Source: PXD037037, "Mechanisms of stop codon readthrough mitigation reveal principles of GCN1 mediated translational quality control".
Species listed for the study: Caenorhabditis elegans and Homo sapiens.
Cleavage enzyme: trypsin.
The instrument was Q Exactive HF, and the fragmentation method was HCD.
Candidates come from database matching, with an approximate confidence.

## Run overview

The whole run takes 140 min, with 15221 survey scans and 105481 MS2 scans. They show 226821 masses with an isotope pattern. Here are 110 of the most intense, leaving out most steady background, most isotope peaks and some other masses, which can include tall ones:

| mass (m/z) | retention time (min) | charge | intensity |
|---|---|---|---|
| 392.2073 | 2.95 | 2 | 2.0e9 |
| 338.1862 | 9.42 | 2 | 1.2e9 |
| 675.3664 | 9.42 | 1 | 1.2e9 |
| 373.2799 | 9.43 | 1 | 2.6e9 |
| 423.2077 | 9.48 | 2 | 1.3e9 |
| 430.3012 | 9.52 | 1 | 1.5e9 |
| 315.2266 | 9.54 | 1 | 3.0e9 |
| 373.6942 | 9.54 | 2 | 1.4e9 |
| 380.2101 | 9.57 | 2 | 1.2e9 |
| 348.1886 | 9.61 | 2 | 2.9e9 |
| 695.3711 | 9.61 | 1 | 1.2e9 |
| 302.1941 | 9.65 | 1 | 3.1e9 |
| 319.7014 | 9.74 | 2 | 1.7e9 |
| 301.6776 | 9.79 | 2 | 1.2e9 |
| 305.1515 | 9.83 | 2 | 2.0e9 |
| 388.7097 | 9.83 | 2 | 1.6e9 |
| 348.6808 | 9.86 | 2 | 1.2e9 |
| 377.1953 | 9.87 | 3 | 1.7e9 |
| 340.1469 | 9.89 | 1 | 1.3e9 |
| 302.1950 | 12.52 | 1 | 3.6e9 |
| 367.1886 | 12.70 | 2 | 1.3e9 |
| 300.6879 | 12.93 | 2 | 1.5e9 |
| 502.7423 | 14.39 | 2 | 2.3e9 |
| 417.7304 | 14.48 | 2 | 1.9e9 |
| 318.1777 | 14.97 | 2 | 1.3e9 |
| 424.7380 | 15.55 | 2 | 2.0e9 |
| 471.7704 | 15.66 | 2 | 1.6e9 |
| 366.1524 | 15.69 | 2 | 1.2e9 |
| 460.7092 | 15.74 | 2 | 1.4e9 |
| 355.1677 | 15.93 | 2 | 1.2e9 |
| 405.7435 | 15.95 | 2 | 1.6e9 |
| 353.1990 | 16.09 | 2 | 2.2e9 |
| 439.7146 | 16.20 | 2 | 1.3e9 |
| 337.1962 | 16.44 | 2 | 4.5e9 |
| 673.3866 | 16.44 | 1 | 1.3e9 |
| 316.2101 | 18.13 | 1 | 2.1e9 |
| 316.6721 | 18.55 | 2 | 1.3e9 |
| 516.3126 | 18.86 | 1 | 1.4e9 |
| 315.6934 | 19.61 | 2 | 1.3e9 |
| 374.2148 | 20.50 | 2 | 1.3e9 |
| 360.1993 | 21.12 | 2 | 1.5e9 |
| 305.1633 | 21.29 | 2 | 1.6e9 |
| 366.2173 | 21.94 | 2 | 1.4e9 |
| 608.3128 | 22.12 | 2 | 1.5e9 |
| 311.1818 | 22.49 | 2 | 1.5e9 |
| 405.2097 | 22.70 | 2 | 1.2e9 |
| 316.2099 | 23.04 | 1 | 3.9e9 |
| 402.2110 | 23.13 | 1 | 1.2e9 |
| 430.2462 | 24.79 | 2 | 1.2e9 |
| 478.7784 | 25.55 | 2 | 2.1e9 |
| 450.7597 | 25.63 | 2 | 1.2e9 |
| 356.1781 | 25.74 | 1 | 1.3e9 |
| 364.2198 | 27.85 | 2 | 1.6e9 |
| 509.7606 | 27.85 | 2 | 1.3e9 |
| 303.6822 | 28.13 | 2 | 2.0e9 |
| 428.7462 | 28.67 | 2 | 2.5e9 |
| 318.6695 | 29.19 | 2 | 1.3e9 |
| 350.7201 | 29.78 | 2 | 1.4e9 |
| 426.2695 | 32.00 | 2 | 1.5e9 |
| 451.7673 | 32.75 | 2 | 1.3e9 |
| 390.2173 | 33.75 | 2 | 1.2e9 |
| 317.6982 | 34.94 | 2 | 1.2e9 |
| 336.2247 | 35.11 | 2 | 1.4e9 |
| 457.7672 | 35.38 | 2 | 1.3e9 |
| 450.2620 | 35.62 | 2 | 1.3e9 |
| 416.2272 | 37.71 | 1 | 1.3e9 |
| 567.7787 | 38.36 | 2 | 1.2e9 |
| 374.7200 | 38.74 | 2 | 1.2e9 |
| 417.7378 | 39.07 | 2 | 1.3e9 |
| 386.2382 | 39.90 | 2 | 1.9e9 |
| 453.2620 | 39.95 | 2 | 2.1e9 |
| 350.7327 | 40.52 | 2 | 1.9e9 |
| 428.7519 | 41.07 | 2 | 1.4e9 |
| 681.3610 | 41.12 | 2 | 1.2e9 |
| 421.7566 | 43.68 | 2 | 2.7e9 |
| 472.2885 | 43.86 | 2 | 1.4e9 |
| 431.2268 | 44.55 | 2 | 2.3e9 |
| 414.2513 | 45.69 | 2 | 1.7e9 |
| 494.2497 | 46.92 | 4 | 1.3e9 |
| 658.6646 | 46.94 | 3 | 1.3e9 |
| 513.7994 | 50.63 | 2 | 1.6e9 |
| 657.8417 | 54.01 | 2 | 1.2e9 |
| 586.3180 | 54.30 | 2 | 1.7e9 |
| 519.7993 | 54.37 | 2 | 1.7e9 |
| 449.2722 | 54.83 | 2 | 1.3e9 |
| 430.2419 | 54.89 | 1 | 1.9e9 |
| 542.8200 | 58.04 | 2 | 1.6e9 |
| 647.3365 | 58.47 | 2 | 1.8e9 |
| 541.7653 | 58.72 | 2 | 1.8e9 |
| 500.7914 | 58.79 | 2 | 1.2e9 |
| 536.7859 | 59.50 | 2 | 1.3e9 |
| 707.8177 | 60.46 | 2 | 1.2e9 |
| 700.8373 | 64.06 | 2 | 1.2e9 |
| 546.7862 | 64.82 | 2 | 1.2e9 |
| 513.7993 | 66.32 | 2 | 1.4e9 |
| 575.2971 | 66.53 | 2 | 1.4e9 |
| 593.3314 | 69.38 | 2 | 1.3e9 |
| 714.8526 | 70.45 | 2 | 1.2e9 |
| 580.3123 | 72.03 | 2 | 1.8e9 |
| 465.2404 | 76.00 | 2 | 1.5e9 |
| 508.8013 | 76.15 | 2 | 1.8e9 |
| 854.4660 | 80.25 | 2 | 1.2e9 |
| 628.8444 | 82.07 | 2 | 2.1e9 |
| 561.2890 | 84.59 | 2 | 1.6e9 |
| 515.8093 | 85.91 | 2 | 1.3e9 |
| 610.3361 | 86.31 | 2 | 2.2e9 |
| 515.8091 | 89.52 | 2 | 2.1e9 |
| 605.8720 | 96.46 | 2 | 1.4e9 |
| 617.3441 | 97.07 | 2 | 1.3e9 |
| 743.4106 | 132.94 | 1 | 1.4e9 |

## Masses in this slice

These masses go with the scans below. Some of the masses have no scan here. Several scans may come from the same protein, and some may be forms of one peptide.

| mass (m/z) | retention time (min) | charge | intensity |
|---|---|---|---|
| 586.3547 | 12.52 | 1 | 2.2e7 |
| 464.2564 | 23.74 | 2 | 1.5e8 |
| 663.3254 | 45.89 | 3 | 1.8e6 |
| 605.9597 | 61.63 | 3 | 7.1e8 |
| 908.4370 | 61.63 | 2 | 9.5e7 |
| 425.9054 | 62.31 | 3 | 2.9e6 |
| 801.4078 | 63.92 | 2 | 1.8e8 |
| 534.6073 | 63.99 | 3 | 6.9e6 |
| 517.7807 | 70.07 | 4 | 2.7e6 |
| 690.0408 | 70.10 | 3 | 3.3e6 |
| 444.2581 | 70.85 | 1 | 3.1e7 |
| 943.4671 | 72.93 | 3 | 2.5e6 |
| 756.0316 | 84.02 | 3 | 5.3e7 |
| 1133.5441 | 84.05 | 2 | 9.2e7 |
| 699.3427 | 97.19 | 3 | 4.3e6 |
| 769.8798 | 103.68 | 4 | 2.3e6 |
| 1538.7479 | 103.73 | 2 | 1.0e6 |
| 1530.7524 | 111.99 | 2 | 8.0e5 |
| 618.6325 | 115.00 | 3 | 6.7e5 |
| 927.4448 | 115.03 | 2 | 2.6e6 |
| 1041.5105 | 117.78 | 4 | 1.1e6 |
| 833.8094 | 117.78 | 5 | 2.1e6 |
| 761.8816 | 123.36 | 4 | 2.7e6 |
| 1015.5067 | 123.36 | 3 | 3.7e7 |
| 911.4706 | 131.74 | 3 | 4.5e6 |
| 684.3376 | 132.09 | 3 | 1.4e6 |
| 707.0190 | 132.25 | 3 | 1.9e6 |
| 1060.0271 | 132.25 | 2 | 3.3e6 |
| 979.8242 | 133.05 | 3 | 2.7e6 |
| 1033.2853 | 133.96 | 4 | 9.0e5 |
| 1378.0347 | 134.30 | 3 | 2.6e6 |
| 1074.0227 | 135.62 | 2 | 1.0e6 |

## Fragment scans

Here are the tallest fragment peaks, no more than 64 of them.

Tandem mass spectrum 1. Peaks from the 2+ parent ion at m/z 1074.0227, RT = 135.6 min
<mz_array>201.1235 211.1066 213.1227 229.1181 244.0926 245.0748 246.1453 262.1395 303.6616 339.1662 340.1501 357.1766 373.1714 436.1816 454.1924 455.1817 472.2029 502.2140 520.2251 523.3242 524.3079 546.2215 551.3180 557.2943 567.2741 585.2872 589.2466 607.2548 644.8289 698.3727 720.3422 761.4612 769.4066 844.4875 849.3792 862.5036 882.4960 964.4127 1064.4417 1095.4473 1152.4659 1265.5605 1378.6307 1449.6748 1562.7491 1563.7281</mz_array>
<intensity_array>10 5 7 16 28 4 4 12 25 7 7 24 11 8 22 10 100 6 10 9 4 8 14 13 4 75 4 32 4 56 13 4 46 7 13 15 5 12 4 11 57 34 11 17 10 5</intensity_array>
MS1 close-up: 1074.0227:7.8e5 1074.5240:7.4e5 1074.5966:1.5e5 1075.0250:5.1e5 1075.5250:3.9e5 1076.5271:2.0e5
Peptide call: (fo)-SLQDIIAILGMDELSEEDK (very likely)
Assigned peaks:
201.12 a2
211.11 b2-H2O
229.12 b2
244.09 QD internal
245.07 DE internal
262.14 y2
339.17 b3-H2O
340.15 b3-NH3
357.18 b3
373.17 y3-H2O
454.19 b4-H2O
455.18 b4-NH3
472.20 b4
502.21 y4-H2O
520.23 y4
557.29 a5
567.27 b5-H2O
585.29 b5
589.25 y5-H2O
607.25 y5
698.37 b6
720.34 y6
769.41 b7
849.38 y7
882.50 b8
964.41 y8
1095.45 y9
1152.47 y10
1265.56 y11
1378.63 y12
1449.67 y13
1562.75 y14

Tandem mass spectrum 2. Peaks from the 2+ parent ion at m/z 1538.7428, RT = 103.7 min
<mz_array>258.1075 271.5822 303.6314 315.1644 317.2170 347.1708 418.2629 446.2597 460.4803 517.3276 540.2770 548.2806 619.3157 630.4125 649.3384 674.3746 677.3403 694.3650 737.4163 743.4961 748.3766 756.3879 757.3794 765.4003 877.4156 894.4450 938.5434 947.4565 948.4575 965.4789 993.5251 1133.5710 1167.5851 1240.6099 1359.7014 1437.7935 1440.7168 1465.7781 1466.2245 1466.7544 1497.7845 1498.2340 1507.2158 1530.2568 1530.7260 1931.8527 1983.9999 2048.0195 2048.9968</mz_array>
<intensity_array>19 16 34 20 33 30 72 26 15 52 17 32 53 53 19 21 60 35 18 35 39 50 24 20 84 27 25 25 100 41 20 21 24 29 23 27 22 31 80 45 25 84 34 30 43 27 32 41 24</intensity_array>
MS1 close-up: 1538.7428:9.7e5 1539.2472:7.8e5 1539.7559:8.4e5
Peptide call: QFAPIHAEAPEFM(ox)EM(ox)SVEQEILVTGIK (very likely)
Assigned peaks:
258.11 EQ internal
317.22 y3
347.17 b3
418.26 y4
517.33 y5
540.28 b5-NH3
548.28 PIHAE internal
619.32 PIHAEA internal
630.41 y6
677.34 b6-NH3
694.37 b6
743.50 y7
748.38 b7-NH3
765.40 b7
877.42 b8-NH3
894.45 b8
947.46 b9-H2O
948.46 b9-NH3
965.48 b9
1466.22 y26-NH3^2
1530.26 prec-NH3^2
2048.02 y18-CH4SO

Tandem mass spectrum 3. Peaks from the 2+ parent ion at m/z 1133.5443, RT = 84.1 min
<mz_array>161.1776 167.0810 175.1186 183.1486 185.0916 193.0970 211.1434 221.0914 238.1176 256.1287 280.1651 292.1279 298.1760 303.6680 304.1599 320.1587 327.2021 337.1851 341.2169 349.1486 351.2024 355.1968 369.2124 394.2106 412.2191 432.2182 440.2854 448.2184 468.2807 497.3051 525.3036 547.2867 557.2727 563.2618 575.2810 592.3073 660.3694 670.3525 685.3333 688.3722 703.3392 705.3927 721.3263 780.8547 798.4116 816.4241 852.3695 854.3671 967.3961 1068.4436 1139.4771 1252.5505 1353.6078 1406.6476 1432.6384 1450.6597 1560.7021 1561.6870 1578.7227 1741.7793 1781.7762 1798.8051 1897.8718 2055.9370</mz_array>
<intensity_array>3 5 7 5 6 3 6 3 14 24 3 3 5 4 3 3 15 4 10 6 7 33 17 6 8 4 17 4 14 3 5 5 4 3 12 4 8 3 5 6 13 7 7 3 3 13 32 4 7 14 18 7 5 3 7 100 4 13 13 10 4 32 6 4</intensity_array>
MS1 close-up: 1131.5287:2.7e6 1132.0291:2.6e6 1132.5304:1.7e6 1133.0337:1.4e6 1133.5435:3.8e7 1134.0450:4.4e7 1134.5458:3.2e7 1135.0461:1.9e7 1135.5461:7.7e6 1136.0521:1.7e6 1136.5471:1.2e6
Peptide call: IPSAVGYQPTLATDMGTMQER (near certain)
Assigned peaks:
167.08 PS-H2O internal
175.12 y1
183.15 a2
185.09 PS internal
193.10 GY-CO internal
211.14 b2
221.09 GY internal
238.12 PSA-H2O internal
256.13 PSA internal
280.17 b3-H2O
292.13 YQ internal
298.18 b3
304.16 y2
320.16 VGY internal
341.22 a4
349.15 GYQ internal
351.20 b4-H2O
355.20 PSAV internal
369.21 b4
412.22 PSAVG internal
432.22 y3
440.29 a5
448.22 VGYQ internal
468.28 b5
497.31 a6
525.30 b6
563.26 y4
575.28 PSAVGY internal
660.37 a7
670.35 b7-H2O
688.37 b7
721.33 y6
780.85 y14-H2O^2
798.41 b8-H2O
816.42 b8
852.37 y7
967.40 y8
1068.44 y9
1139.48 y10
1252.55 y11
1353.61 y12
1432.64 y13-H2O
1450.66 y13
1560.70 y14-H2O
1561.69 y14-NH3
1578.72 y14
1741.78 y15
1781.78 y16-NH3
1798.81 y16
1897.87 y17
2055.94 y19

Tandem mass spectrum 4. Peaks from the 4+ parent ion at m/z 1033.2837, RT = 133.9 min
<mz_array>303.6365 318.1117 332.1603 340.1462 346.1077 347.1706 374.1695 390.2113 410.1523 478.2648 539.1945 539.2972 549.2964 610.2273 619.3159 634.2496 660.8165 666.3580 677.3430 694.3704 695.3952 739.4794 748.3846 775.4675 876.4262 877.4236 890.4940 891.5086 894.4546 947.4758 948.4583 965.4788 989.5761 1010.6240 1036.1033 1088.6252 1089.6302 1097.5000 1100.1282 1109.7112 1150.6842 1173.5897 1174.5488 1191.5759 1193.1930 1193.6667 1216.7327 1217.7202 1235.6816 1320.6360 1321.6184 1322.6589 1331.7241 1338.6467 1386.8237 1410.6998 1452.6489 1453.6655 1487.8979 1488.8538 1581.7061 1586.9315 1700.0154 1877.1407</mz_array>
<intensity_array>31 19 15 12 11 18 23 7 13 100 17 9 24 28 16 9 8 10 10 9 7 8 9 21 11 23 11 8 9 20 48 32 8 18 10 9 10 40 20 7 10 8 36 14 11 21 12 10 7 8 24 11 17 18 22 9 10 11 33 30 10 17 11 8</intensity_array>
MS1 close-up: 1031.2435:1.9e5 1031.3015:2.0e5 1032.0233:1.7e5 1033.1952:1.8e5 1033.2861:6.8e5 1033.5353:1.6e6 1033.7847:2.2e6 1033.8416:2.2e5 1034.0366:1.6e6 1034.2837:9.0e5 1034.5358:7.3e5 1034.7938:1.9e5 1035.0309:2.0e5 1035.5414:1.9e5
Relative to scan 2, the neutral mass is about 1053.63 Da heavier. The peaks in common include that scan's b3, b6, b8 and b9.
Peptide call: QFAPIHAEAPEFMEM(ox)SVEQEILVTGIKVVDLLAPYAK (very likely) / QFAPIHAEAPEFM(ox)EMSVEQEILVTGIKVVDLLAPYAK (long shot)
Assigned peaks for the first candidate:
332.16 APY internal
347.17 b3
374.17 PEF internal
478.26 y4
539.30 b5-H2O
549.30 y5
619.32 PIHAEA internal
634.25 PEFME internal
660.82 b12-H2O^2
677.34 b6-NH3
694.37 b6
748.38 b7-NH3
775.47 y7
876.43 b8-H2O
877.42 b8-NH3
890.49 y8
894.45 b8
947.48 b9-H2O
948.46 b9-NH3
965.48 b9
989.58 y9
1088.63 y10
1089.63 y10 13C
1100.13 y20^2
1173.59 b11-H2O
1174.55 b11-NH3
1191.58 b11
1193.19 y22^2
1216.73 y11
1320.64 b12-H2O
1321.62 b12-NH3
1338.65 b12
1386.82 y13
1452.65 b13-NH3
1487.90 y14
1581.71 b14-NH3
1586.93 y15
1700.02 y16

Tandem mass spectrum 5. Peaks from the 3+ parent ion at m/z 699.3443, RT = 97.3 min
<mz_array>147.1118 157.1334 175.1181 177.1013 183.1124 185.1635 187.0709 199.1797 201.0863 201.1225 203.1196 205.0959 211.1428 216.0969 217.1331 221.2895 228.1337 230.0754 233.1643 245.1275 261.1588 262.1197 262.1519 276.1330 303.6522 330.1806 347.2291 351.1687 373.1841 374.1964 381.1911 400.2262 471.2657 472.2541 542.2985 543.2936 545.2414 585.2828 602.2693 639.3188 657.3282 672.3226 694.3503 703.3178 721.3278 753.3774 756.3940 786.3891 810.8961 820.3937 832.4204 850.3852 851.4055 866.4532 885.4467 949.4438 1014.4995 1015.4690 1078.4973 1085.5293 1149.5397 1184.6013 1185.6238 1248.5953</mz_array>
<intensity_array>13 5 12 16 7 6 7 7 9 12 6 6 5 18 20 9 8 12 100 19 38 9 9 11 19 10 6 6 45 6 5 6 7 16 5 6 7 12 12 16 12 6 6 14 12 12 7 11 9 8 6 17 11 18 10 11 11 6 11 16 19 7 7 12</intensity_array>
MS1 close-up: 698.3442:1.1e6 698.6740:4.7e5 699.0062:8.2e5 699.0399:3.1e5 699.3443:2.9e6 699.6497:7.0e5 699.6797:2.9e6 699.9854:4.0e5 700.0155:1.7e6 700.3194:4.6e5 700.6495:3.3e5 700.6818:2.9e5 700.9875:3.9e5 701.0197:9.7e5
Peptide call: FLSQPFQVAEVFTGH(cam)M(ox)GK (likely)
Assigned peaks:
147.11 y1
233.16 a2
261.16 b2
330.18 b3-H2O
351.17 y3
373.18 QPF internal
472.25 PFQV internal
543.29 PFQVA internal
545.24 y4
602.27 y5
639.32 y6-CH4SO
703.32 y6
786.39 y7-CH4SO
810.90 y14^2
850.39 y7
949.44 y8
1014.50 y9-CH4SO
1078.50 y9
1085.53 y10-CH4SO
1149.54 y10
1184.60 y11-CH4SO
1248.60 y11

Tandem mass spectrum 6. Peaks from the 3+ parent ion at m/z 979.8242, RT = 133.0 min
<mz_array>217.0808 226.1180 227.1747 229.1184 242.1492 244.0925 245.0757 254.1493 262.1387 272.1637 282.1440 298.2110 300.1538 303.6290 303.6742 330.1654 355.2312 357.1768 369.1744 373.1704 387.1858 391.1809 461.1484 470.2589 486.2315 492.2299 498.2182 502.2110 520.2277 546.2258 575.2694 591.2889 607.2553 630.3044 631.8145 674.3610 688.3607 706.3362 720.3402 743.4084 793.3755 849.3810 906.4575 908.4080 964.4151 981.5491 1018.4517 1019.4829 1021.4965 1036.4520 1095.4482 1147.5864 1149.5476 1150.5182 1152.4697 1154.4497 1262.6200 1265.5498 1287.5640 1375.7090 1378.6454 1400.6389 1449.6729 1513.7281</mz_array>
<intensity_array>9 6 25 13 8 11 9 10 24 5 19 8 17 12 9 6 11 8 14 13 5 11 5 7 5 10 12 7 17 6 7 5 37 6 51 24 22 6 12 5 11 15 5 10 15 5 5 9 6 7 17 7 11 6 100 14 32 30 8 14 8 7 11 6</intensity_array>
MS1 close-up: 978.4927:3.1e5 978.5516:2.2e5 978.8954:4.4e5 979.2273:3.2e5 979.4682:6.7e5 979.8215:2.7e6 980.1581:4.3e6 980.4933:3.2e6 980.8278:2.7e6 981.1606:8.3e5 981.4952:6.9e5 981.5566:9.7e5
Against scan 1, this peptide measures about 790.42 Da heavier. Shared peaks include scan 1's y6, y7, y8, y9, y10, y11, y12 and y13. Shifted by that mass: scan 1's b3 to 1147.59 (b9 here), b4 to 1262.62 (b10 here), b5 to 1375.71 (b11 here).
Peptide call: ILQDYK(cm)SLQDIIAILGMDELSEEDK (likely)
Assigned peaks:
217.08 SE internal
227.17 b2
229.12 DI internal
242.15 LQ internal
244.09 QD internal
245.08 DE internal
262.14 y2
298.21 IIA internal
330.17 ELS internal
355.23 b3
357.18 LQD internal
373.17 y3-H2O
391.18 y3
461.15 SEED internal
470.26 b4
502.21 y4-H2O
520.23 y4
607.26 y5
631.81 b10^2
688.36 b11^2
720.34 y6
849.38 y7
906.46 b7
964.42 y8
1095.45 y9
1147.59 b9
1152.47 y10
1262.62 b10
1265.55 y11
1375.71 b11
1378.65 y12
1449.67 y13

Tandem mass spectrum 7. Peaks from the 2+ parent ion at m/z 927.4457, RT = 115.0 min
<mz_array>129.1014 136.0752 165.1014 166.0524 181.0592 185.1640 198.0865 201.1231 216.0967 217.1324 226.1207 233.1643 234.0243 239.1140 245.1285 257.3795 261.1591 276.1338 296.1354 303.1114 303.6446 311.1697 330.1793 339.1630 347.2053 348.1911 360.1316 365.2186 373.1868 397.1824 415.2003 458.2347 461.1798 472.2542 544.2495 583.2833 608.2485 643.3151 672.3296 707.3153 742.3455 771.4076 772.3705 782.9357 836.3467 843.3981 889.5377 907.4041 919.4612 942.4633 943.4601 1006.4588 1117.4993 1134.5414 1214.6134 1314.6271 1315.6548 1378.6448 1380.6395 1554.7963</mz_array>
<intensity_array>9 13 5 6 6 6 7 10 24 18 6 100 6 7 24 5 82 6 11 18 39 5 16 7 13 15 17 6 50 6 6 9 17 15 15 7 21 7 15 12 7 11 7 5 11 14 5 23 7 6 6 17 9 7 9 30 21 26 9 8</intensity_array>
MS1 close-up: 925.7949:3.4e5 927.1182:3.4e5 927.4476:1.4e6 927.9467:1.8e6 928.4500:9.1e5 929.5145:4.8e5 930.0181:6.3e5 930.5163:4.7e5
Peptide call: FLSQPFQVAEVFTGHM(ox) (near certain)
Assigned peaks:
166.05 y1
198.09 SQ-H2O internal
201.12 LS internal
216.10 SQ internal
217.13 PF-CO internal
233.16 a2
239.11 y2-CH4SO
245.13 PF internal
261.16 b2
276.13 FQ internal
296.14 y3-CH4SO
303.11 y2
330.18 b3-H2O
348.19 b3
360.13 y3
373.19 QPF internal
397.18 y4-CH4SO
458.23 b4-H2O
461.18 y4
472.25 PFQV internal
544.25 y5-CH4SO
608.25 y5
643.32 y6-CH4SO
672.33 PFQVAE internal
707.32 y6
843.40 y8-CH4SO
907.40 y8
942.46 y9-CH4SO
943.46 y9-CH4SO 13C
1006.46 y9
1117.50 y10-NH3
1378.64 y12

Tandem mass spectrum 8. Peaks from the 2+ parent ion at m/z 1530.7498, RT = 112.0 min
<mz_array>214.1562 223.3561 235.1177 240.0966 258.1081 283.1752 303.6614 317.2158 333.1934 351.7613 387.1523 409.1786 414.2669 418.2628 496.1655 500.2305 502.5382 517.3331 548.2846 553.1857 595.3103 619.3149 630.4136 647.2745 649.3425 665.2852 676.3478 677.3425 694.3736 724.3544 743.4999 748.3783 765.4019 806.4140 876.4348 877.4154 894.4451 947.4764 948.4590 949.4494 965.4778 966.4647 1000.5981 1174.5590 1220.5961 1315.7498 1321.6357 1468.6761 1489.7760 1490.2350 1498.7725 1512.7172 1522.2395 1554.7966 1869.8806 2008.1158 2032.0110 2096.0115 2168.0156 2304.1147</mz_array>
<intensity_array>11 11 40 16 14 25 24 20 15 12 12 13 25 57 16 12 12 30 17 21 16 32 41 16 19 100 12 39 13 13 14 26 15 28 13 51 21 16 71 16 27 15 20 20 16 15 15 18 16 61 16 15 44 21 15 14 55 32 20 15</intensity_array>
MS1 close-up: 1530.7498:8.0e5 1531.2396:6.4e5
Compared with scan 2, this peptide measures about 15.99 Da lighter. Shared peaks include that scan's b7, b8, b9, y3, y4, y5, y6 and y7.
Peptide call: QFAPIHAEAPEFM(ox)EMSVEQEILVTGIK (toss-up) / QFAPIHAEAPEFMEM(ox)SVEQEILVTGIK (long shot)
Assigned peaks for the first candidate:
240.10 EQ-H2O internal
258.11 EQ internal
317.22 y3
387.15 EQE internal
409.18 HAEA internal
418.26 y4
500.23 EQEI internal
517.33 y5
619.31 PIHAEA internal
630.41 y6
676.35 b6-H2O
677.34 b6-NH3
694.37 b6
743.50 y7
748.38 b7-NH3
765.40 b7
876.43 b8-H2O
877.42 b8-NH3
894.45 b8
947.48 b9-H2O
948.46 b9-NH3
965.48 b9
1000.60 y9
1174.56 b11-NH3
1315.75 y12
1321.64 b12-NH3
1468.68 b13-NH3
1522.24 prec-NH3^2
2032.01 y18-CH4SO
2096.01 y18

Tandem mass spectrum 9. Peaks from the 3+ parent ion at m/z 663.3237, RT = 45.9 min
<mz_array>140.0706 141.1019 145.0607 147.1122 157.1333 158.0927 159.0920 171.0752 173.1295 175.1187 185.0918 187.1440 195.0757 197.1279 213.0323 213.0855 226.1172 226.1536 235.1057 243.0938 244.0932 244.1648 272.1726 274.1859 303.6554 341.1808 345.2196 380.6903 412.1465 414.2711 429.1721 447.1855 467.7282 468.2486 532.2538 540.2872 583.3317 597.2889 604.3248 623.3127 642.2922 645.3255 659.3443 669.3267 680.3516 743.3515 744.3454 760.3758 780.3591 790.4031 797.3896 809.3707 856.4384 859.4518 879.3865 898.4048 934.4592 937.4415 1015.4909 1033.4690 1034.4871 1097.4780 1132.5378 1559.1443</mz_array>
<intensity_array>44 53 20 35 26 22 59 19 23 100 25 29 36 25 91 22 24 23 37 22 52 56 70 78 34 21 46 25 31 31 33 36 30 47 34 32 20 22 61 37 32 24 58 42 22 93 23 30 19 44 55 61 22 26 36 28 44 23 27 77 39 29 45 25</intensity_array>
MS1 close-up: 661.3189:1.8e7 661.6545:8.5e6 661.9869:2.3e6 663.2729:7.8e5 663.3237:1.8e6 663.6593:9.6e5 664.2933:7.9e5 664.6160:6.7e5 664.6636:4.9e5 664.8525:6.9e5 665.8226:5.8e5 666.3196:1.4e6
Peptide call: RIM(ox)DPNIVGSEHYDVAR (near certain)
Assigned peaks:
158.09 y1-NH3
175.12 y1
345.22 y3
380.69 y6^2
532.25 b4
623.31 y5
743.35 b6
760.38 y6
856.44 b7
1033.47 y9
1132.54 y10

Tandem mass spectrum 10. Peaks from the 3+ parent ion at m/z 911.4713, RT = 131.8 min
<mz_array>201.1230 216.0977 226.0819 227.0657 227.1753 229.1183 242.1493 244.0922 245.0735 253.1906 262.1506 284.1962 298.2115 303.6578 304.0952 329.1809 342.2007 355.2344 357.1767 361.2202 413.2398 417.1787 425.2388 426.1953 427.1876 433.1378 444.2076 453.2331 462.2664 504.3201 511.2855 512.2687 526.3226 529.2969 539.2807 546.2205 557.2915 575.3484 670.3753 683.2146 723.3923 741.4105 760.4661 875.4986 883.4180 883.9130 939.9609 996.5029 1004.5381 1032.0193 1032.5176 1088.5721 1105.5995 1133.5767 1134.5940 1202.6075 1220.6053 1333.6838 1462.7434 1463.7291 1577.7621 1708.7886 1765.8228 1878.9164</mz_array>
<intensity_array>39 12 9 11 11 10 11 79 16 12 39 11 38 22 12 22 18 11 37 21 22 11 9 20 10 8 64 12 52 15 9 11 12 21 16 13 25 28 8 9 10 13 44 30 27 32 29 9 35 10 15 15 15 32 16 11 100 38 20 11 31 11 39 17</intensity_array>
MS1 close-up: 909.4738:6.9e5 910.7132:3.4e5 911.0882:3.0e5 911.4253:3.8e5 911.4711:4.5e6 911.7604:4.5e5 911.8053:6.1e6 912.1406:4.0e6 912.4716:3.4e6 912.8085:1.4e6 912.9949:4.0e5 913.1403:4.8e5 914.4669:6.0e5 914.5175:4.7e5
Peptide call: SLQDIIAILGMDELSEEDK(cam)LTVSR (very likely)
Assigned peaks:
201.12 b2
216.10 QD-CO internal
227.18 II internal
229.12 DI internal
242.15 LQ internal
244.09 QD internal
262.15 y2
284.20 ILG internal
298.21 IIA internal
304.10 GMD internal
329.18 b3
342.20 DII internal
355.23 AILG internal
357.18 LQD internal
361.22 y3
413.24 DIIA internal
417.18 LGMD internal
426.20 b4-H2O
427.19 b4-NH3
433.14 GMDE internal
444.21 b4
462.27 y4
529.30 a5
539.28 b5-H2O
557.29 b5
575.35 y5
670.38 b6
723.39 b7-H2O
741.41 b7
760.47 y6
875.50 y7
883.42 y15^2
883.91 y15^2 13C
939.96 y16^2
996.50 y17^2
1004.54 y8
1032.02 y18^2
1032.52 y18^2 13C
1088.57 y19^2
1133.58 y9
1202.61 y21^2
1220.61 y10
1333.68 y11
1462.74 y12
1577.76 y13
1708.79 y14
1765.82 y15
1878.92 y16

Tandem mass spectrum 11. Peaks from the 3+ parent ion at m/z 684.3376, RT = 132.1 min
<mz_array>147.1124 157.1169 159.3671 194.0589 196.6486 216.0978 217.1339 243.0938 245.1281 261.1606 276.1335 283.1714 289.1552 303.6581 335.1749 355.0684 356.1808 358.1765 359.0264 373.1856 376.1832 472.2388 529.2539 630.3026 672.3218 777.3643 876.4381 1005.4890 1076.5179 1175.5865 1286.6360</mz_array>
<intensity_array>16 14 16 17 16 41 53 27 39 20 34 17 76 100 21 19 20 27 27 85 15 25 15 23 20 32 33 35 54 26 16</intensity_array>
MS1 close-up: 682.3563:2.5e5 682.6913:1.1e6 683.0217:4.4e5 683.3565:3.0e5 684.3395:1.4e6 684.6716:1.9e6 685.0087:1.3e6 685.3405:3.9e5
Peptide call: (fo)-FLSQPFQVAEVFTGHMGK (very likely)
Assigned peaks:
147.11 y1
216.10 SQ internal
217.13 PF-CO internal
245.13 PF internal
261.16 a2
276.13 FQ internal
289.16 b2
335.17 y3
358.18 b3-H2O
373.19 QPF internal
376.18 b3
472.24 y4
529.25 y5
630.30 y6
777.36 y7
876.44 b7
1005.49 y9
1076.52 y10
1175.59 b10
1286.64 y12-NH3

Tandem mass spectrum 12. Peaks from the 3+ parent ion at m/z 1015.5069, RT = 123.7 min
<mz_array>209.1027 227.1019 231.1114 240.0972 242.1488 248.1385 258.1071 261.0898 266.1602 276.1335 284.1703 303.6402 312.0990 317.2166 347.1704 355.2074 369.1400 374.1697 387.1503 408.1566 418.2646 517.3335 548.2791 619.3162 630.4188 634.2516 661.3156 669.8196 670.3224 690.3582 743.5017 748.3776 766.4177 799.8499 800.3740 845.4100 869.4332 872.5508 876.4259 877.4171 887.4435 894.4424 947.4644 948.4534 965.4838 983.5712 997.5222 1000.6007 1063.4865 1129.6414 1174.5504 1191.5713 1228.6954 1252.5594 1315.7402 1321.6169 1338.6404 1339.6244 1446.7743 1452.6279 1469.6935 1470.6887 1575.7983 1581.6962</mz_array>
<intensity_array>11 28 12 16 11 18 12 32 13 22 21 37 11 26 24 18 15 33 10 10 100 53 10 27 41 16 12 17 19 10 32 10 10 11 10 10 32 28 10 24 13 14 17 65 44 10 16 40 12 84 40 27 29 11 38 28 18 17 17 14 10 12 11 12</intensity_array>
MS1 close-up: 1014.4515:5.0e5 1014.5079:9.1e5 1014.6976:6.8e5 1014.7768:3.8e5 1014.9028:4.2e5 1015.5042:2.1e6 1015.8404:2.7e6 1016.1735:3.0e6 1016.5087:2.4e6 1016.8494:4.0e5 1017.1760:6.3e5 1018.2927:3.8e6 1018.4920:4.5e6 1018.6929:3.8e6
Against scan 2, this peptide measures about 31.97 Da lighter. Shared peaks include that scan's b3, b8, b9, y3, y4, y5, y6 and y7.
Peptide call: QFAPIHAEAPEFMEMSVEQEILVTGIK (near certain)
Assigned peaks:
209.10 HA internal
227.10 PE internal
240.10 EQ-H2O internal
248.14 a2
258.11 EQ internal
261.09 ME internal
276.13 b2
317.22 y3
347.17 b3
369.14 EQE-H2O internal
374.17 PEF internal
387.15 EQE internal
408.16 EFM internal
418.26 y4
517.33 y5
548.28 PIHAE internal
619.32 PIHAEA internal
630.42 y6
634.25 PEFME internal
661.32 b12-NH3^2
669.82 b12^2
670.32 b12^2 13C
743.50 y7
748.38 b7-NH3
845.41 y15-NH3^2
872.55 y8
876.43 b8-H2O
877.42 b8-NH3
894.44 b8
947.46 b9-H2O
948.45 b9-NH3
965.48 b9
983.57 y9-NH3
1000.60 y9
1129.64 y10
1174.55 b11-NH3
1191.57 b11
1228.70 y11
1315.74 y12
1321.62 b12-NH3
1338.64 b12
1446.77 y13
1469.69 b13
1470.69 b13 13C
1581.70 b14-NH3

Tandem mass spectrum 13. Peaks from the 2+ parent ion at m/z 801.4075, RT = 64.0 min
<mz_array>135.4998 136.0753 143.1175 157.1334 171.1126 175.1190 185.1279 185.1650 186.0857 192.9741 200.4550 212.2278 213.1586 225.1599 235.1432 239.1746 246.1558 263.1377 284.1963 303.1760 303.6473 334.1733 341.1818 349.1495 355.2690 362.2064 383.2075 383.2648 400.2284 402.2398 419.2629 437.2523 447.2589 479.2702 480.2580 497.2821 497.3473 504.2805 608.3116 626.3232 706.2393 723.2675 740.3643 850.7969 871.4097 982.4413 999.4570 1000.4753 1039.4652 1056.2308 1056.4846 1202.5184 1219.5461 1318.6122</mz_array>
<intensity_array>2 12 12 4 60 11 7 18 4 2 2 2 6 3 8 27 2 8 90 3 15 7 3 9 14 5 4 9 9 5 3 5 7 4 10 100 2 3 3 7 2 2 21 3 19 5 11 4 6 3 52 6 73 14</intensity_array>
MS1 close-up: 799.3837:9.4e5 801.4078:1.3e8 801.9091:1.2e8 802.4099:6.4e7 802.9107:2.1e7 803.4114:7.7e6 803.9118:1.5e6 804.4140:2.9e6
Peptide call: VALVYGQMNEPPGAR (near certain)
Assigned peaks:
136.08 immonium Y
143.12 a2
157.13 AL-CO internal
171.11 b2
175.12 y1
185.13 AL internal
185.17 LV-CO internal
186.09 GQ internal
213.16 LV internal
235.14 VY-CO internal
246.16 y2
263.14 VY internal
284.20 b3
303.18 y3
349.15 YGQ internal
355.27 a4
383.21 y4-NH3
383.26 b4
400.23 y4
447.26 ALVY internal
480.26 y5-NH3
497.28 y5
608.31 y6-H2O
626.32 y6
740.36 y7
871.41 y8
982.44 y9-NH3
999.46 y9
1039.47 y10-NH3
1056.48 y10
1202.52 y11-NH3
1219.55 y11
1318.61 y12

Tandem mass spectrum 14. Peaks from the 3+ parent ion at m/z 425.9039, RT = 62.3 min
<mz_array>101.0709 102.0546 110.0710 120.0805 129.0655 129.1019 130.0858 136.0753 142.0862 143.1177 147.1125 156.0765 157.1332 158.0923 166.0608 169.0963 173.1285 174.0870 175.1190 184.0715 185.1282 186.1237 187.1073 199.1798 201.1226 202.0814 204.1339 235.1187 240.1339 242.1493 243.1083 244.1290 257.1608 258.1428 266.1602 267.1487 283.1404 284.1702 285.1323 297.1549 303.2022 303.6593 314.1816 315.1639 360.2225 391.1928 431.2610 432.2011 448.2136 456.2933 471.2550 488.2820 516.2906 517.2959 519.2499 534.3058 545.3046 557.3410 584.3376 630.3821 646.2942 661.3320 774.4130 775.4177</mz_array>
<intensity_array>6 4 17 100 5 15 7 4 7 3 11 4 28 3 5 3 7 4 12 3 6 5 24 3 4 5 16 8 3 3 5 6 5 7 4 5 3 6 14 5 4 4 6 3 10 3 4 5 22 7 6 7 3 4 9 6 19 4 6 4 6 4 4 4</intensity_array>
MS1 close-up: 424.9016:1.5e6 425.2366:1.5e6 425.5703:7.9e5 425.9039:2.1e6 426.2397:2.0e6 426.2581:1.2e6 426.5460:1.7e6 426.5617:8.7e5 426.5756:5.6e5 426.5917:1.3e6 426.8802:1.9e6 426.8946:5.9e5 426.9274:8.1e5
Peptide call: GGK(cm)IGLFGGAGVGK (likely)
Assigned peaks:
120.08 immonium F
129.10 y1-H2O
130.09 y1-NH3
147.11 y1
186.12 y2-H2O
187.11 y2-NH3
204.13 y2
243.11 GGAG internal
283.14 b3-H2O
303.20 y3
360.22 y4
431.26 y5
471.26 b5
488.28 y6
545.30 y7
584.34 b6

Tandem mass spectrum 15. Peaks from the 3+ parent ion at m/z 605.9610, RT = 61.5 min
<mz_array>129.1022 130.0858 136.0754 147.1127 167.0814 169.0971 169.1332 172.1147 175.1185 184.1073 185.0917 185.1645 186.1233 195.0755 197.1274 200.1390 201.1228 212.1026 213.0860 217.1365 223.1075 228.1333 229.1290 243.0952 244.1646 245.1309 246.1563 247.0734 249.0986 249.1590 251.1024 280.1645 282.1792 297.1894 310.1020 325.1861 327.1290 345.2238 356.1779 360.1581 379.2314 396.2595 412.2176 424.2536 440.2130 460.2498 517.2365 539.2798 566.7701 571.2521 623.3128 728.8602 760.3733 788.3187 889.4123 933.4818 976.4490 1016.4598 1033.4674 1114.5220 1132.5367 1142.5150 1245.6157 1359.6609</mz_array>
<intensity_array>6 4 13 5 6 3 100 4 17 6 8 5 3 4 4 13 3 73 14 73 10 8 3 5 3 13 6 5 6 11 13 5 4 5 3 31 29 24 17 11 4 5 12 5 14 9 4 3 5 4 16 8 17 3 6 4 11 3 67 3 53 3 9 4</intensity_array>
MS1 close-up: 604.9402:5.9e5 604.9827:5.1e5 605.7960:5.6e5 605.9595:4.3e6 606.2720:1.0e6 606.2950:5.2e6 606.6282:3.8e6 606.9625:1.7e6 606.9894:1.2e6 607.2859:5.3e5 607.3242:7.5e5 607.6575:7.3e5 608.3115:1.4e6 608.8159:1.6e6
Relative to scan 9, the neutral mass is about 172.09 Da lighter. Shared peaks include scan 9's y1, y3, y5, y6, y9 and y10. Moved by the same mass: scan 9's b4 to 360.16 (b3 here), b6 to 571.25 (b5 here).
Peptide call: IMDPNIVGSEHYDVAR (near certain)
Assigned peaks:
136.08 immonium Y
175.12 y1
184.11 PN-CO internal
185.09 DP-CO internal
200.14 NI-CO internal
212.10 PN internal
213.09 DP internal
217.14 a2
228.13 NI internal
229.13 y2-NH3
245.13 b2
246.16 y2
247.07 MD internal
325.19 PNI internal
327.13 DPN internal
345.22 y3
360.16 b3
424.25 PNIV internal
440.21 DPNI internal
460.25 y4
517.24 y9^2
566.77 y10^2
571.25 b5
623.31 y5
728.86 y13^2
760.37 y6
889.41 y7
976.45 y8
1033.47 y9
1114.52 y10-H2O
1132.54 y10
1245.62 y11
1359.66 y12

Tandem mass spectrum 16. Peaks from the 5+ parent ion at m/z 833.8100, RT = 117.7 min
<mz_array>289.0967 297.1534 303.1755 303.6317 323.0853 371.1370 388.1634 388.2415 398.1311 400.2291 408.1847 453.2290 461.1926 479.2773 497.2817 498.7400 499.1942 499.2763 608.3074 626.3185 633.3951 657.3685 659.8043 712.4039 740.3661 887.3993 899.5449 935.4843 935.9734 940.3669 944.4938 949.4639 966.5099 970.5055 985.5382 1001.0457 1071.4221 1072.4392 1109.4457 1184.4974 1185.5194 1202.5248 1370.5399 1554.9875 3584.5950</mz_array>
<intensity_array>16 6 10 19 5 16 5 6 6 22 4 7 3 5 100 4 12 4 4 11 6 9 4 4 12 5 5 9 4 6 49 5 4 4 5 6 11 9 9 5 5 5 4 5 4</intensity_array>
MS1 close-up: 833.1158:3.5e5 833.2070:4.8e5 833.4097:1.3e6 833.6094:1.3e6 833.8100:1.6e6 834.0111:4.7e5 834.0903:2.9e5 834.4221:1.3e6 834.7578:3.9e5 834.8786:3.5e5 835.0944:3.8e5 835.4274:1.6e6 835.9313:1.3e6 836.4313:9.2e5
Peptide call: EGNDLYHEMIESGVINLKDATSKVALVYGQM(ox)NEPPGAR via the M+3 peak (toss-up)
Assigned peaks:
303.18 y3
398.13 b4-H2O
400.23 y4
497.28 y5
608.31 y6-H2O
626.32 y6
740.37 y7
887.40 y8
940.37 b8-H2O
944.49 y27^3
1071.42 b9-H2O
1184.50 b10-H2O
1202.52 b10

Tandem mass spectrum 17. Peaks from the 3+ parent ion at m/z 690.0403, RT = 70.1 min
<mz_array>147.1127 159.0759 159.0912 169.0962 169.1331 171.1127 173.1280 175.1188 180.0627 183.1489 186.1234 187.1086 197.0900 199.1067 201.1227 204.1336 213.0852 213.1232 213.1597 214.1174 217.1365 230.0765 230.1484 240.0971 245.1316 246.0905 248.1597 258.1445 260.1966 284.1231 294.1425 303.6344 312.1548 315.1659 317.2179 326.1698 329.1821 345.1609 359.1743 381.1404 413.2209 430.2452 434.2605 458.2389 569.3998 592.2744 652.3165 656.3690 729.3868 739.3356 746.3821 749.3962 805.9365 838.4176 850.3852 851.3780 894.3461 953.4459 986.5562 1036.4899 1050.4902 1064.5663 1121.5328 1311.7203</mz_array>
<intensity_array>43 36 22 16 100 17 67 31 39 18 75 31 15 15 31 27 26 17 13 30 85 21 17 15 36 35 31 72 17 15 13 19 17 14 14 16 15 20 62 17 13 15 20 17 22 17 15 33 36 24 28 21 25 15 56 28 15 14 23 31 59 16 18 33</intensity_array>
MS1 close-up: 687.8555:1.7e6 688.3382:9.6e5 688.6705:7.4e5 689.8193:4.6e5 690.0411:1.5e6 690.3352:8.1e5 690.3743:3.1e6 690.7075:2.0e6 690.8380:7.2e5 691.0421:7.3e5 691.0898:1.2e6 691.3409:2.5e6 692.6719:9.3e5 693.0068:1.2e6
Peptide call: IMNVIGEPIDERGPIK(cm)TK (likely)
Assigned peaks:
147.11 y1
217.14 a2
230.15 y2-H2O
245.13 b2
248.16 y2
284.12 GEP internal
326.17 PID internal
345.16 MNV internal
359.17 b3
430.25 a4
434.26 y3
458.24 b4
656.37 y11^2
749.40 y13^2
805.94 y14^2
986.56 y8
1311.72 y11

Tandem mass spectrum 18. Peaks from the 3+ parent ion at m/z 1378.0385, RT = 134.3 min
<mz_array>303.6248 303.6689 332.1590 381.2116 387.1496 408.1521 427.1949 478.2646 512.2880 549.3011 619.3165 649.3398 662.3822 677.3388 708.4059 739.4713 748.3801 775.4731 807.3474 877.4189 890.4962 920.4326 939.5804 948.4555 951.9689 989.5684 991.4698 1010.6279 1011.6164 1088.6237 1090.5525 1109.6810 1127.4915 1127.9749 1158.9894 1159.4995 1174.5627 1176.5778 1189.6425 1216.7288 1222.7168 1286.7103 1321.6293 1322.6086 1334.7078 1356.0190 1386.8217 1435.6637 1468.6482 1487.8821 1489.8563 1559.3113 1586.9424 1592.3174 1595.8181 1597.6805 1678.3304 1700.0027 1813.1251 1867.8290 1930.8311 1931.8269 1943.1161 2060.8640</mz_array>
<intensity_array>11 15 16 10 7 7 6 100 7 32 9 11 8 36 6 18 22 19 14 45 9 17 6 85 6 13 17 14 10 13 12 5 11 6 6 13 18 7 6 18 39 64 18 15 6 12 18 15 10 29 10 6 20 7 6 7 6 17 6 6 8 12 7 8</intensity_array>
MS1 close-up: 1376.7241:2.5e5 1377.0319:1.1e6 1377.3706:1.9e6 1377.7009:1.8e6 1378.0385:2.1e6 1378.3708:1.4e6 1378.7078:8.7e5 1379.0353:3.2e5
Peptide call: Q(deam)FAPIHAEAPEFM(ox)EMSVEQEILVTGIKVVDLLAPYAK via the M+1 peak (toss-up) / QFAPIHAEAPEFM(ox)EMSVEQEILVTGIKVVDLLAPYAK via the M+2 peak (long shot) / QFAPIHAEAPEFMEM(ox)SVEQEILVTGIKVVDLLAPYAK via the M+2 peak (long shot)
Assigned peaks for the first candidate:
332.16 APY internal
381.21 y3
387.15 EQE internal
427.19 b4-H2O
478.26 y4
549.30 y5
619.32 PIHAEA internal
662.38 y6
677.34 b6-H2O
748.38 b7-H2O
775.47 y7
877.42 b8-H2O
890.50 y8
948.46 b9-H2O
989.57 y9
1088.62 y10
1174.56 b11-H2O
1216.73 y11
1321.63 b12-H2O
1322.61 b23^2
1386.82 y13
1468.65 b13-H2O
1487.88 y14
1586.94 y15
1597.68 b14-H2O
1700.00 y16
1813.13 y17

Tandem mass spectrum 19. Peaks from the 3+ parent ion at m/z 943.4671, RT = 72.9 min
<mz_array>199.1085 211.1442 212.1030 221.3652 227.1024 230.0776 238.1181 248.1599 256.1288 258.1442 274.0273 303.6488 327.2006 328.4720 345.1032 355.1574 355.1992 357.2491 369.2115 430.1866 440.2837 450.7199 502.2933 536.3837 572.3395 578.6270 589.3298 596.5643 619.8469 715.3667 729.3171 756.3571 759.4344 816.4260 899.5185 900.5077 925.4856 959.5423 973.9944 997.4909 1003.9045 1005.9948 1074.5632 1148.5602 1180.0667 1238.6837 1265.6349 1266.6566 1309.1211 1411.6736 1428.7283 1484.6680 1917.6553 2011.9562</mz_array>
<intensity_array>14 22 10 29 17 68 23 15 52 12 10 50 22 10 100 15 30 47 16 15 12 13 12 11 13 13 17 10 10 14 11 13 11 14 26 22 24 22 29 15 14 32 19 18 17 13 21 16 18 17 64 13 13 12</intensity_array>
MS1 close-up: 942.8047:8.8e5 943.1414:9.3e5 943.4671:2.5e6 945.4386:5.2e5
Peptide call: IPSAVGYQPTLATDM(ox)GTMQERITTTK via the M+2 peak (toss-up) / IPSAVGYQPTLATDMGTM(ox)QERITTTK via the M+2 peak (long shot)
Assigned peaks for the first candidate:
211.14 b2
248.16 y2
369.21 b4
816.43 b8
973.99 y18-CH4SO^2
997.49 b10-NH3
1005.99 y18^2
1180.07 y21^2

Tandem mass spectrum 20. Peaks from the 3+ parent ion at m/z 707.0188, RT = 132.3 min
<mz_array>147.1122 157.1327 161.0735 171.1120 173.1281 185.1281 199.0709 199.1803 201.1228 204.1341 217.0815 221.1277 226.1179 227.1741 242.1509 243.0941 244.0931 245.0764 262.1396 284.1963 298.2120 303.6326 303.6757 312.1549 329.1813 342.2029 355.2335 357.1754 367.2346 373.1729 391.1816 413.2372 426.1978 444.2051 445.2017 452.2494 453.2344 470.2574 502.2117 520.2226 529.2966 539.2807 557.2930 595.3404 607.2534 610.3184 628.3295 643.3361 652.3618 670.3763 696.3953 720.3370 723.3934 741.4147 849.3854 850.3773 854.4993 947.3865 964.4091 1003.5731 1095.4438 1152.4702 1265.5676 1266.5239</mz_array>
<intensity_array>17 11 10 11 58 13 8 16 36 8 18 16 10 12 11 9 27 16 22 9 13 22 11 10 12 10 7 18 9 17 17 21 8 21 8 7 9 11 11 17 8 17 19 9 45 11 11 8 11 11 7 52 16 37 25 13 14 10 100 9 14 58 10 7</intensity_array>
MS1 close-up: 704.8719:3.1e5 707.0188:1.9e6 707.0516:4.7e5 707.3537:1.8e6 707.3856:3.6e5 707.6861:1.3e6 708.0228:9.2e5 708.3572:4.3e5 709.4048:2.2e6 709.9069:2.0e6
Relative to scan 1, the neutral mass is about 28.00 Da lighter. Shared peaks include scan 1's y4, y5, y6, y7, y8, y9, y10 and y11. Moved by the same mass: scan 1's b2 to 201.12, b3 to 329.18, b4 to 444.21, b5 to 557.29, b6 to 670.38.
Peptide call: SLQDIIAILGMDELSEEDK (near certain)
Assigned peaks:
147.11 y1
157.13 IA-CO internal
171.11 LG internal
173.13 a2
185.13 IA internal
199.07 SE-H2O internal
199.18 II-CO internal
201.12 b2
217.08 SE internal
227.17 II internal
242.15 LQ internal
244.09 QD internal
245.08 DE internal
262.14 y2
284.20 ILG internal
298.21 IIA internal
312.15 b3-NH3
329.18 b3
342.20 DII internal
355.23 AILG internal
357.18 LQD internal
373.17 y3-H2O
391.18 y3
413.24 DIIA internal
426.20 b4-H2O
444.21 b4
470.26 LQDI internal
502.21 y4-H2O
520.22 y4
529.30 a5
539.28 b5-H2O
557.29 b5
607.25 y5
652.36 b6-H2O
670.38 b6
720.34 y6
723.39 b7-H2O
741.41 b7
849.39 y7
854.50 b8
947.39 y8-NH3
964.41 y8
1095.44 y9
1152.47 y10
1265.57 y11

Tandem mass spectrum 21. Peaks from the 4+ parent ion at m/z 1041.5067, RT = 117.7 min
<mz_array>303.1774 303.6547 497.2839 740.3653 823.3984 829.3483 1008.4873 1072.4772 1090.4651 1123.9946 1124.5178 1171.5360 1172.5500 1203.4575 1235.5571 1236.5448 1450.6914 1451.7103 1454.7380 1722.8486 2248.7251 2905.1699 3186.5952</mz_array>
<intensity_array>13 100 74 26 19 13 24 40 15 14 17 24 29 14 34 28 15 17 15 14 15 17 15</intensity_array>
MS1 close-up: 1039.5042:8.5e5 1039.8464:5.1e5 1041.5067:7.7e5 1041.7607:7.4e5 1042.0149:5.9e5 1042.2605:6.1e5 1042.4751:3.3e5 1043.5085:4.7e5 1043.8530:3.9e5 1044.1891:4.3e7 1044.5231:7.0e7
Peptide call: EGNDLYHEMIESGVINLKDATSKVALVYGQM(ox)NEPPGAR via the M+1 peak (long shot) / EGNDLYHEMIESGVIN(deam)LKDATSKVALVYGQM(ox)NEPPGAR (long shot) / EGN(deam)DLYHEMIESGVINLKDATSKVALVYGQM(ox)NEPPGAR (long shot)
Assigned peaks for the first candidate:
303.18 y3
497.28 y5
740.37 y7
829.35 b7
1008.49 y10-CH4SO
1072.48 y10
1235.56 y11
1454.74 y14-CH4SO
3186.60 y30-H2O

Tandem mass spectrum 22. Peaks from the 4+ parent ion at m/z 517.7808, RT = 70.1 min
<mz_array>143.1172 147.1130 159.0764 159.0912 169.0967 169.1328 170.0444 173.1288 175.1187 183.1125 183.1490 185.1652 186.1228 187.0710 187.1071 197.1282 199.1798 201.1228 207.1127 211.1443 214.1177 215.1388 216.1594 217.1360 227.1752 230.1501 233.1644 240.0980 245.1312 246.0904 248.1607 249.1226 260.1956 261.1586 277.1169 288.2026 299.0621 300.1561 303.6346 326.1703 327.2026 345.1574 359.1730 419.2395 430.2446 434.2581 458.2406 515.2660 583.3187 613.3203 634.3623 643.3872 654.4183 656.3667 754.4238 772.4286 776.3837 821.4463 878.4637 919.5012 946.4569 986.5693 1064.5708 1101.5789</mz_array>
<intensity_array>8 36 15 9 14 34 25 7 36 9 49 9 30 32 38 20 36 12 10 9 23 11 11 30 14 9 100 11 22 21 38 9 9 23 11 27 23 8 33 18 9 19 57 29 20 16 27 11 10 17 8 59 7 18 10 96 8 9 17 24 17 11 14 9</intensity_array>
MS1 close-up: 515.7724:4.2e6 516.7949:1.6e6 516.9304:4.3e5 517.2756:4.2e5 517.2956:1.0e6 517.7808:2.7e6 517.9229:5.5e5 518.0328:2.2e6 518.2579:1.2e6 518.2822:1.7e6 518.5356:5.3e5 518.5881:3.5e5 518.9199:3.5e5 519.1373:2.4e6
Peptide call: IMNVIGEPIDERGPIK(cm)TK (likely)
Assigned peaks:
147.11 y1
217.14 a2
230.15 y2-H2O
245.13 b2
248.16 y2
359.17 b3
430.24 a4
434.26 y3
458.24 b4
656.37 y11^2
986.57 y8
1101.58 y9

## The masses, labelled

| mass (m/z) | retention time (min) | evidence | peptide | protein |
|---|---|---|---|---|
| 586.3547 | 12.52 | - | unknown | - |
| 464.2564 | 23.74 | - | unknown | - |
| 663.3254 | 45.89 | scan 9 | RIM(ox)DPNIVGSEHYDVAR | ATP5F1B |
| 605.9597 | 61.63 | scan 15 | IMDPNIVGSEHYDVAR | ATP5F1B |
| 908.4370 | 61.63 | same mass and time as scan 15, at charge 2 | IMDPNIVGSEHYDVAR | ATP5F1B |
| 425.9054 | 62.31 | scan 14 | GGK(cm)IGLFGGAGVGK (uncertain) | ATP5F1B (or a close relative), if the peptide is right |
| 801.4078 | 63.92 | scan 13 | VALVYGQMNEPPGAR | ATP5F1B |
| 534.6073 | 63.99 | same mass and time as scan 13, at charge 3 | VALVYGQMNEPPGAR | ATP5F1B |
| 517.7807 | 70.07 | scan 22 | IMNVIGEPIDERGPIK(cm)TK (uncertain) | ATP5F1B, if the peptide is right |
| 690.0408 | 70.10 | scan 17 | IMNVIGEPIDERGPIK(cm)TK (uncertain) | ATP5F1B, if the peptide is right |
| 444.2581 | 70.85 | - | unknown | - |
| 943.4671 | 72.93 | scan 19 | IPSAVGYQPTLATDM(ox)GTMQERITTTK via the M+2 peak (only a guess) | ATP5F1B, if the peptide is right |
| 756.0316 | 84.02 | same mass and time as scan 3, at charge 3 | IPSAVGYQPTLATDMGTMQER | ATP5F1B |
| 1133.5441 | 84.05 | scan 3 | IPSAVGYQPTLATDMGTMQER | ATP5F1B |
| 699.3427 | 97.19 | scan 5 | FLSQPFQVAEVFTGH(cam)M(ox)GK (uncertain) | ATP5F1B, if the peptide is right |
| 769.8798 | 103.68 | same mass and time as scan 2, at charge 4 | QFAPIHAEAPEFM(ox)EM(ox)SVEQEILVTGIK | ATP5F1B |
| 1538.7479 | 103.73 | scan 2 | QFAPIHAEAPEFM(ox)EM(ox)SVEQEILVTGIK | ATP5F1B |
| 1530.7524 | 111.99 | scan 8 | QFAPIHAEAPEFM(ox)EMSVEQEILVTGIK (site uncertain) | ATP5F1B |
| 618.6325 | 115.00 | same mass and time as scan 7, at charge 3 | FLSQPFQVAEVFTGHM(ox) | ATP5F1B |
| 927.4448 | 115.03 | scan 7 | FLSQPFQVAEVFTGHM(ox) | ATP5F1B |
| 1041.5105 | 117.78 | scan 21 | EGNDLYHEMIESGVINLKDATSKVALVYGQM(ox)NEPPGAR via the M+1 peak (only a guess) | ATP5F1B, if the peptide is right |
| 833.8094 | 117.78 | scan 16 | EGNDLYHEMIESGVINLKDATSKVALVYGQM(ox)NEPPGAR via the M+3 peak (uncertain) | ATP5F1B, if the peptide is right |
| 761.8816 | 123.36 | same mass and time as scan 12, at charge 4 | QFAPIHAEAPEFMEMSVEQEILVTGIK | ATP5F1B |
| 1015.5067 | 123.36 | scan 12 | QFAPIHAEAPEFMEMSVEQEILVTGIK | ATP5F1B |
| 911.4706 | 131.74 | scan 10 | SLQDIIAILGMDELSEEDK(cam)LTVSR | ATP5F1B (or a close relative) |
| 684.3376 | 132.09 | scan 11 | (fo)-FLSQPFQVAEVFTGHMGK | ATP5F1B |
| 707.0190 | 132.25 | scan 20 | SLQDIIAILGMDELSEEDK | ATP5F1B (or a close relative) |
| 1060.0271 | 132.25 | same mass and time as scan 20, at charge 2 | SLQDIIAILGMDELSEEDK | ATP5F1B (or a close relative) |
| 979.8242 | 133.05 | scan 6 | ILQDYK(cm)SLQDIIAILGMDELSEEDK (uncertain) | ATP5F1B (or a close relative), if the peptide is right |
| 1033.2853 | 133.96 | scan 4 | QFAPIHAEAPEFMEM(ox)SVEQEILVTGIKVVDLLAPYAK (site uncertain) | ATP5F1B |
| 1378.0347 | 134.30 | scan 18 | Q(deam)FAPIHAEAPEFM(ox)EMSVEQEILVTGIKVVDLLAPYAK via the M+1 peak (modification uncertain) | ATP5F1B |
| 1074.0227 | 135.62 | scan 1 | (fo)-SLQDIIAILGMDELSEEDK | ATP5F1B (or a close relative) |

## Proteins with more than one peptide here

- Scans 1, 2, 3, 4, 7, 8, 9, 10, 11, 12, 13, 15, 18 and 20: 10 peptides of ATP synthase F(1) complex subunit beta, mitochondrial (ATP5F1B, P06576, Homo sapiens). These scans cover residues 162-198, 265-279, 325-345, 406-422, 433-456 and 463-480 of its 529 residues. 2 of the peptides could also come from a close relative. Scans 5, 6, 14, 16, 17, 19, 21 and 22 may belong here too.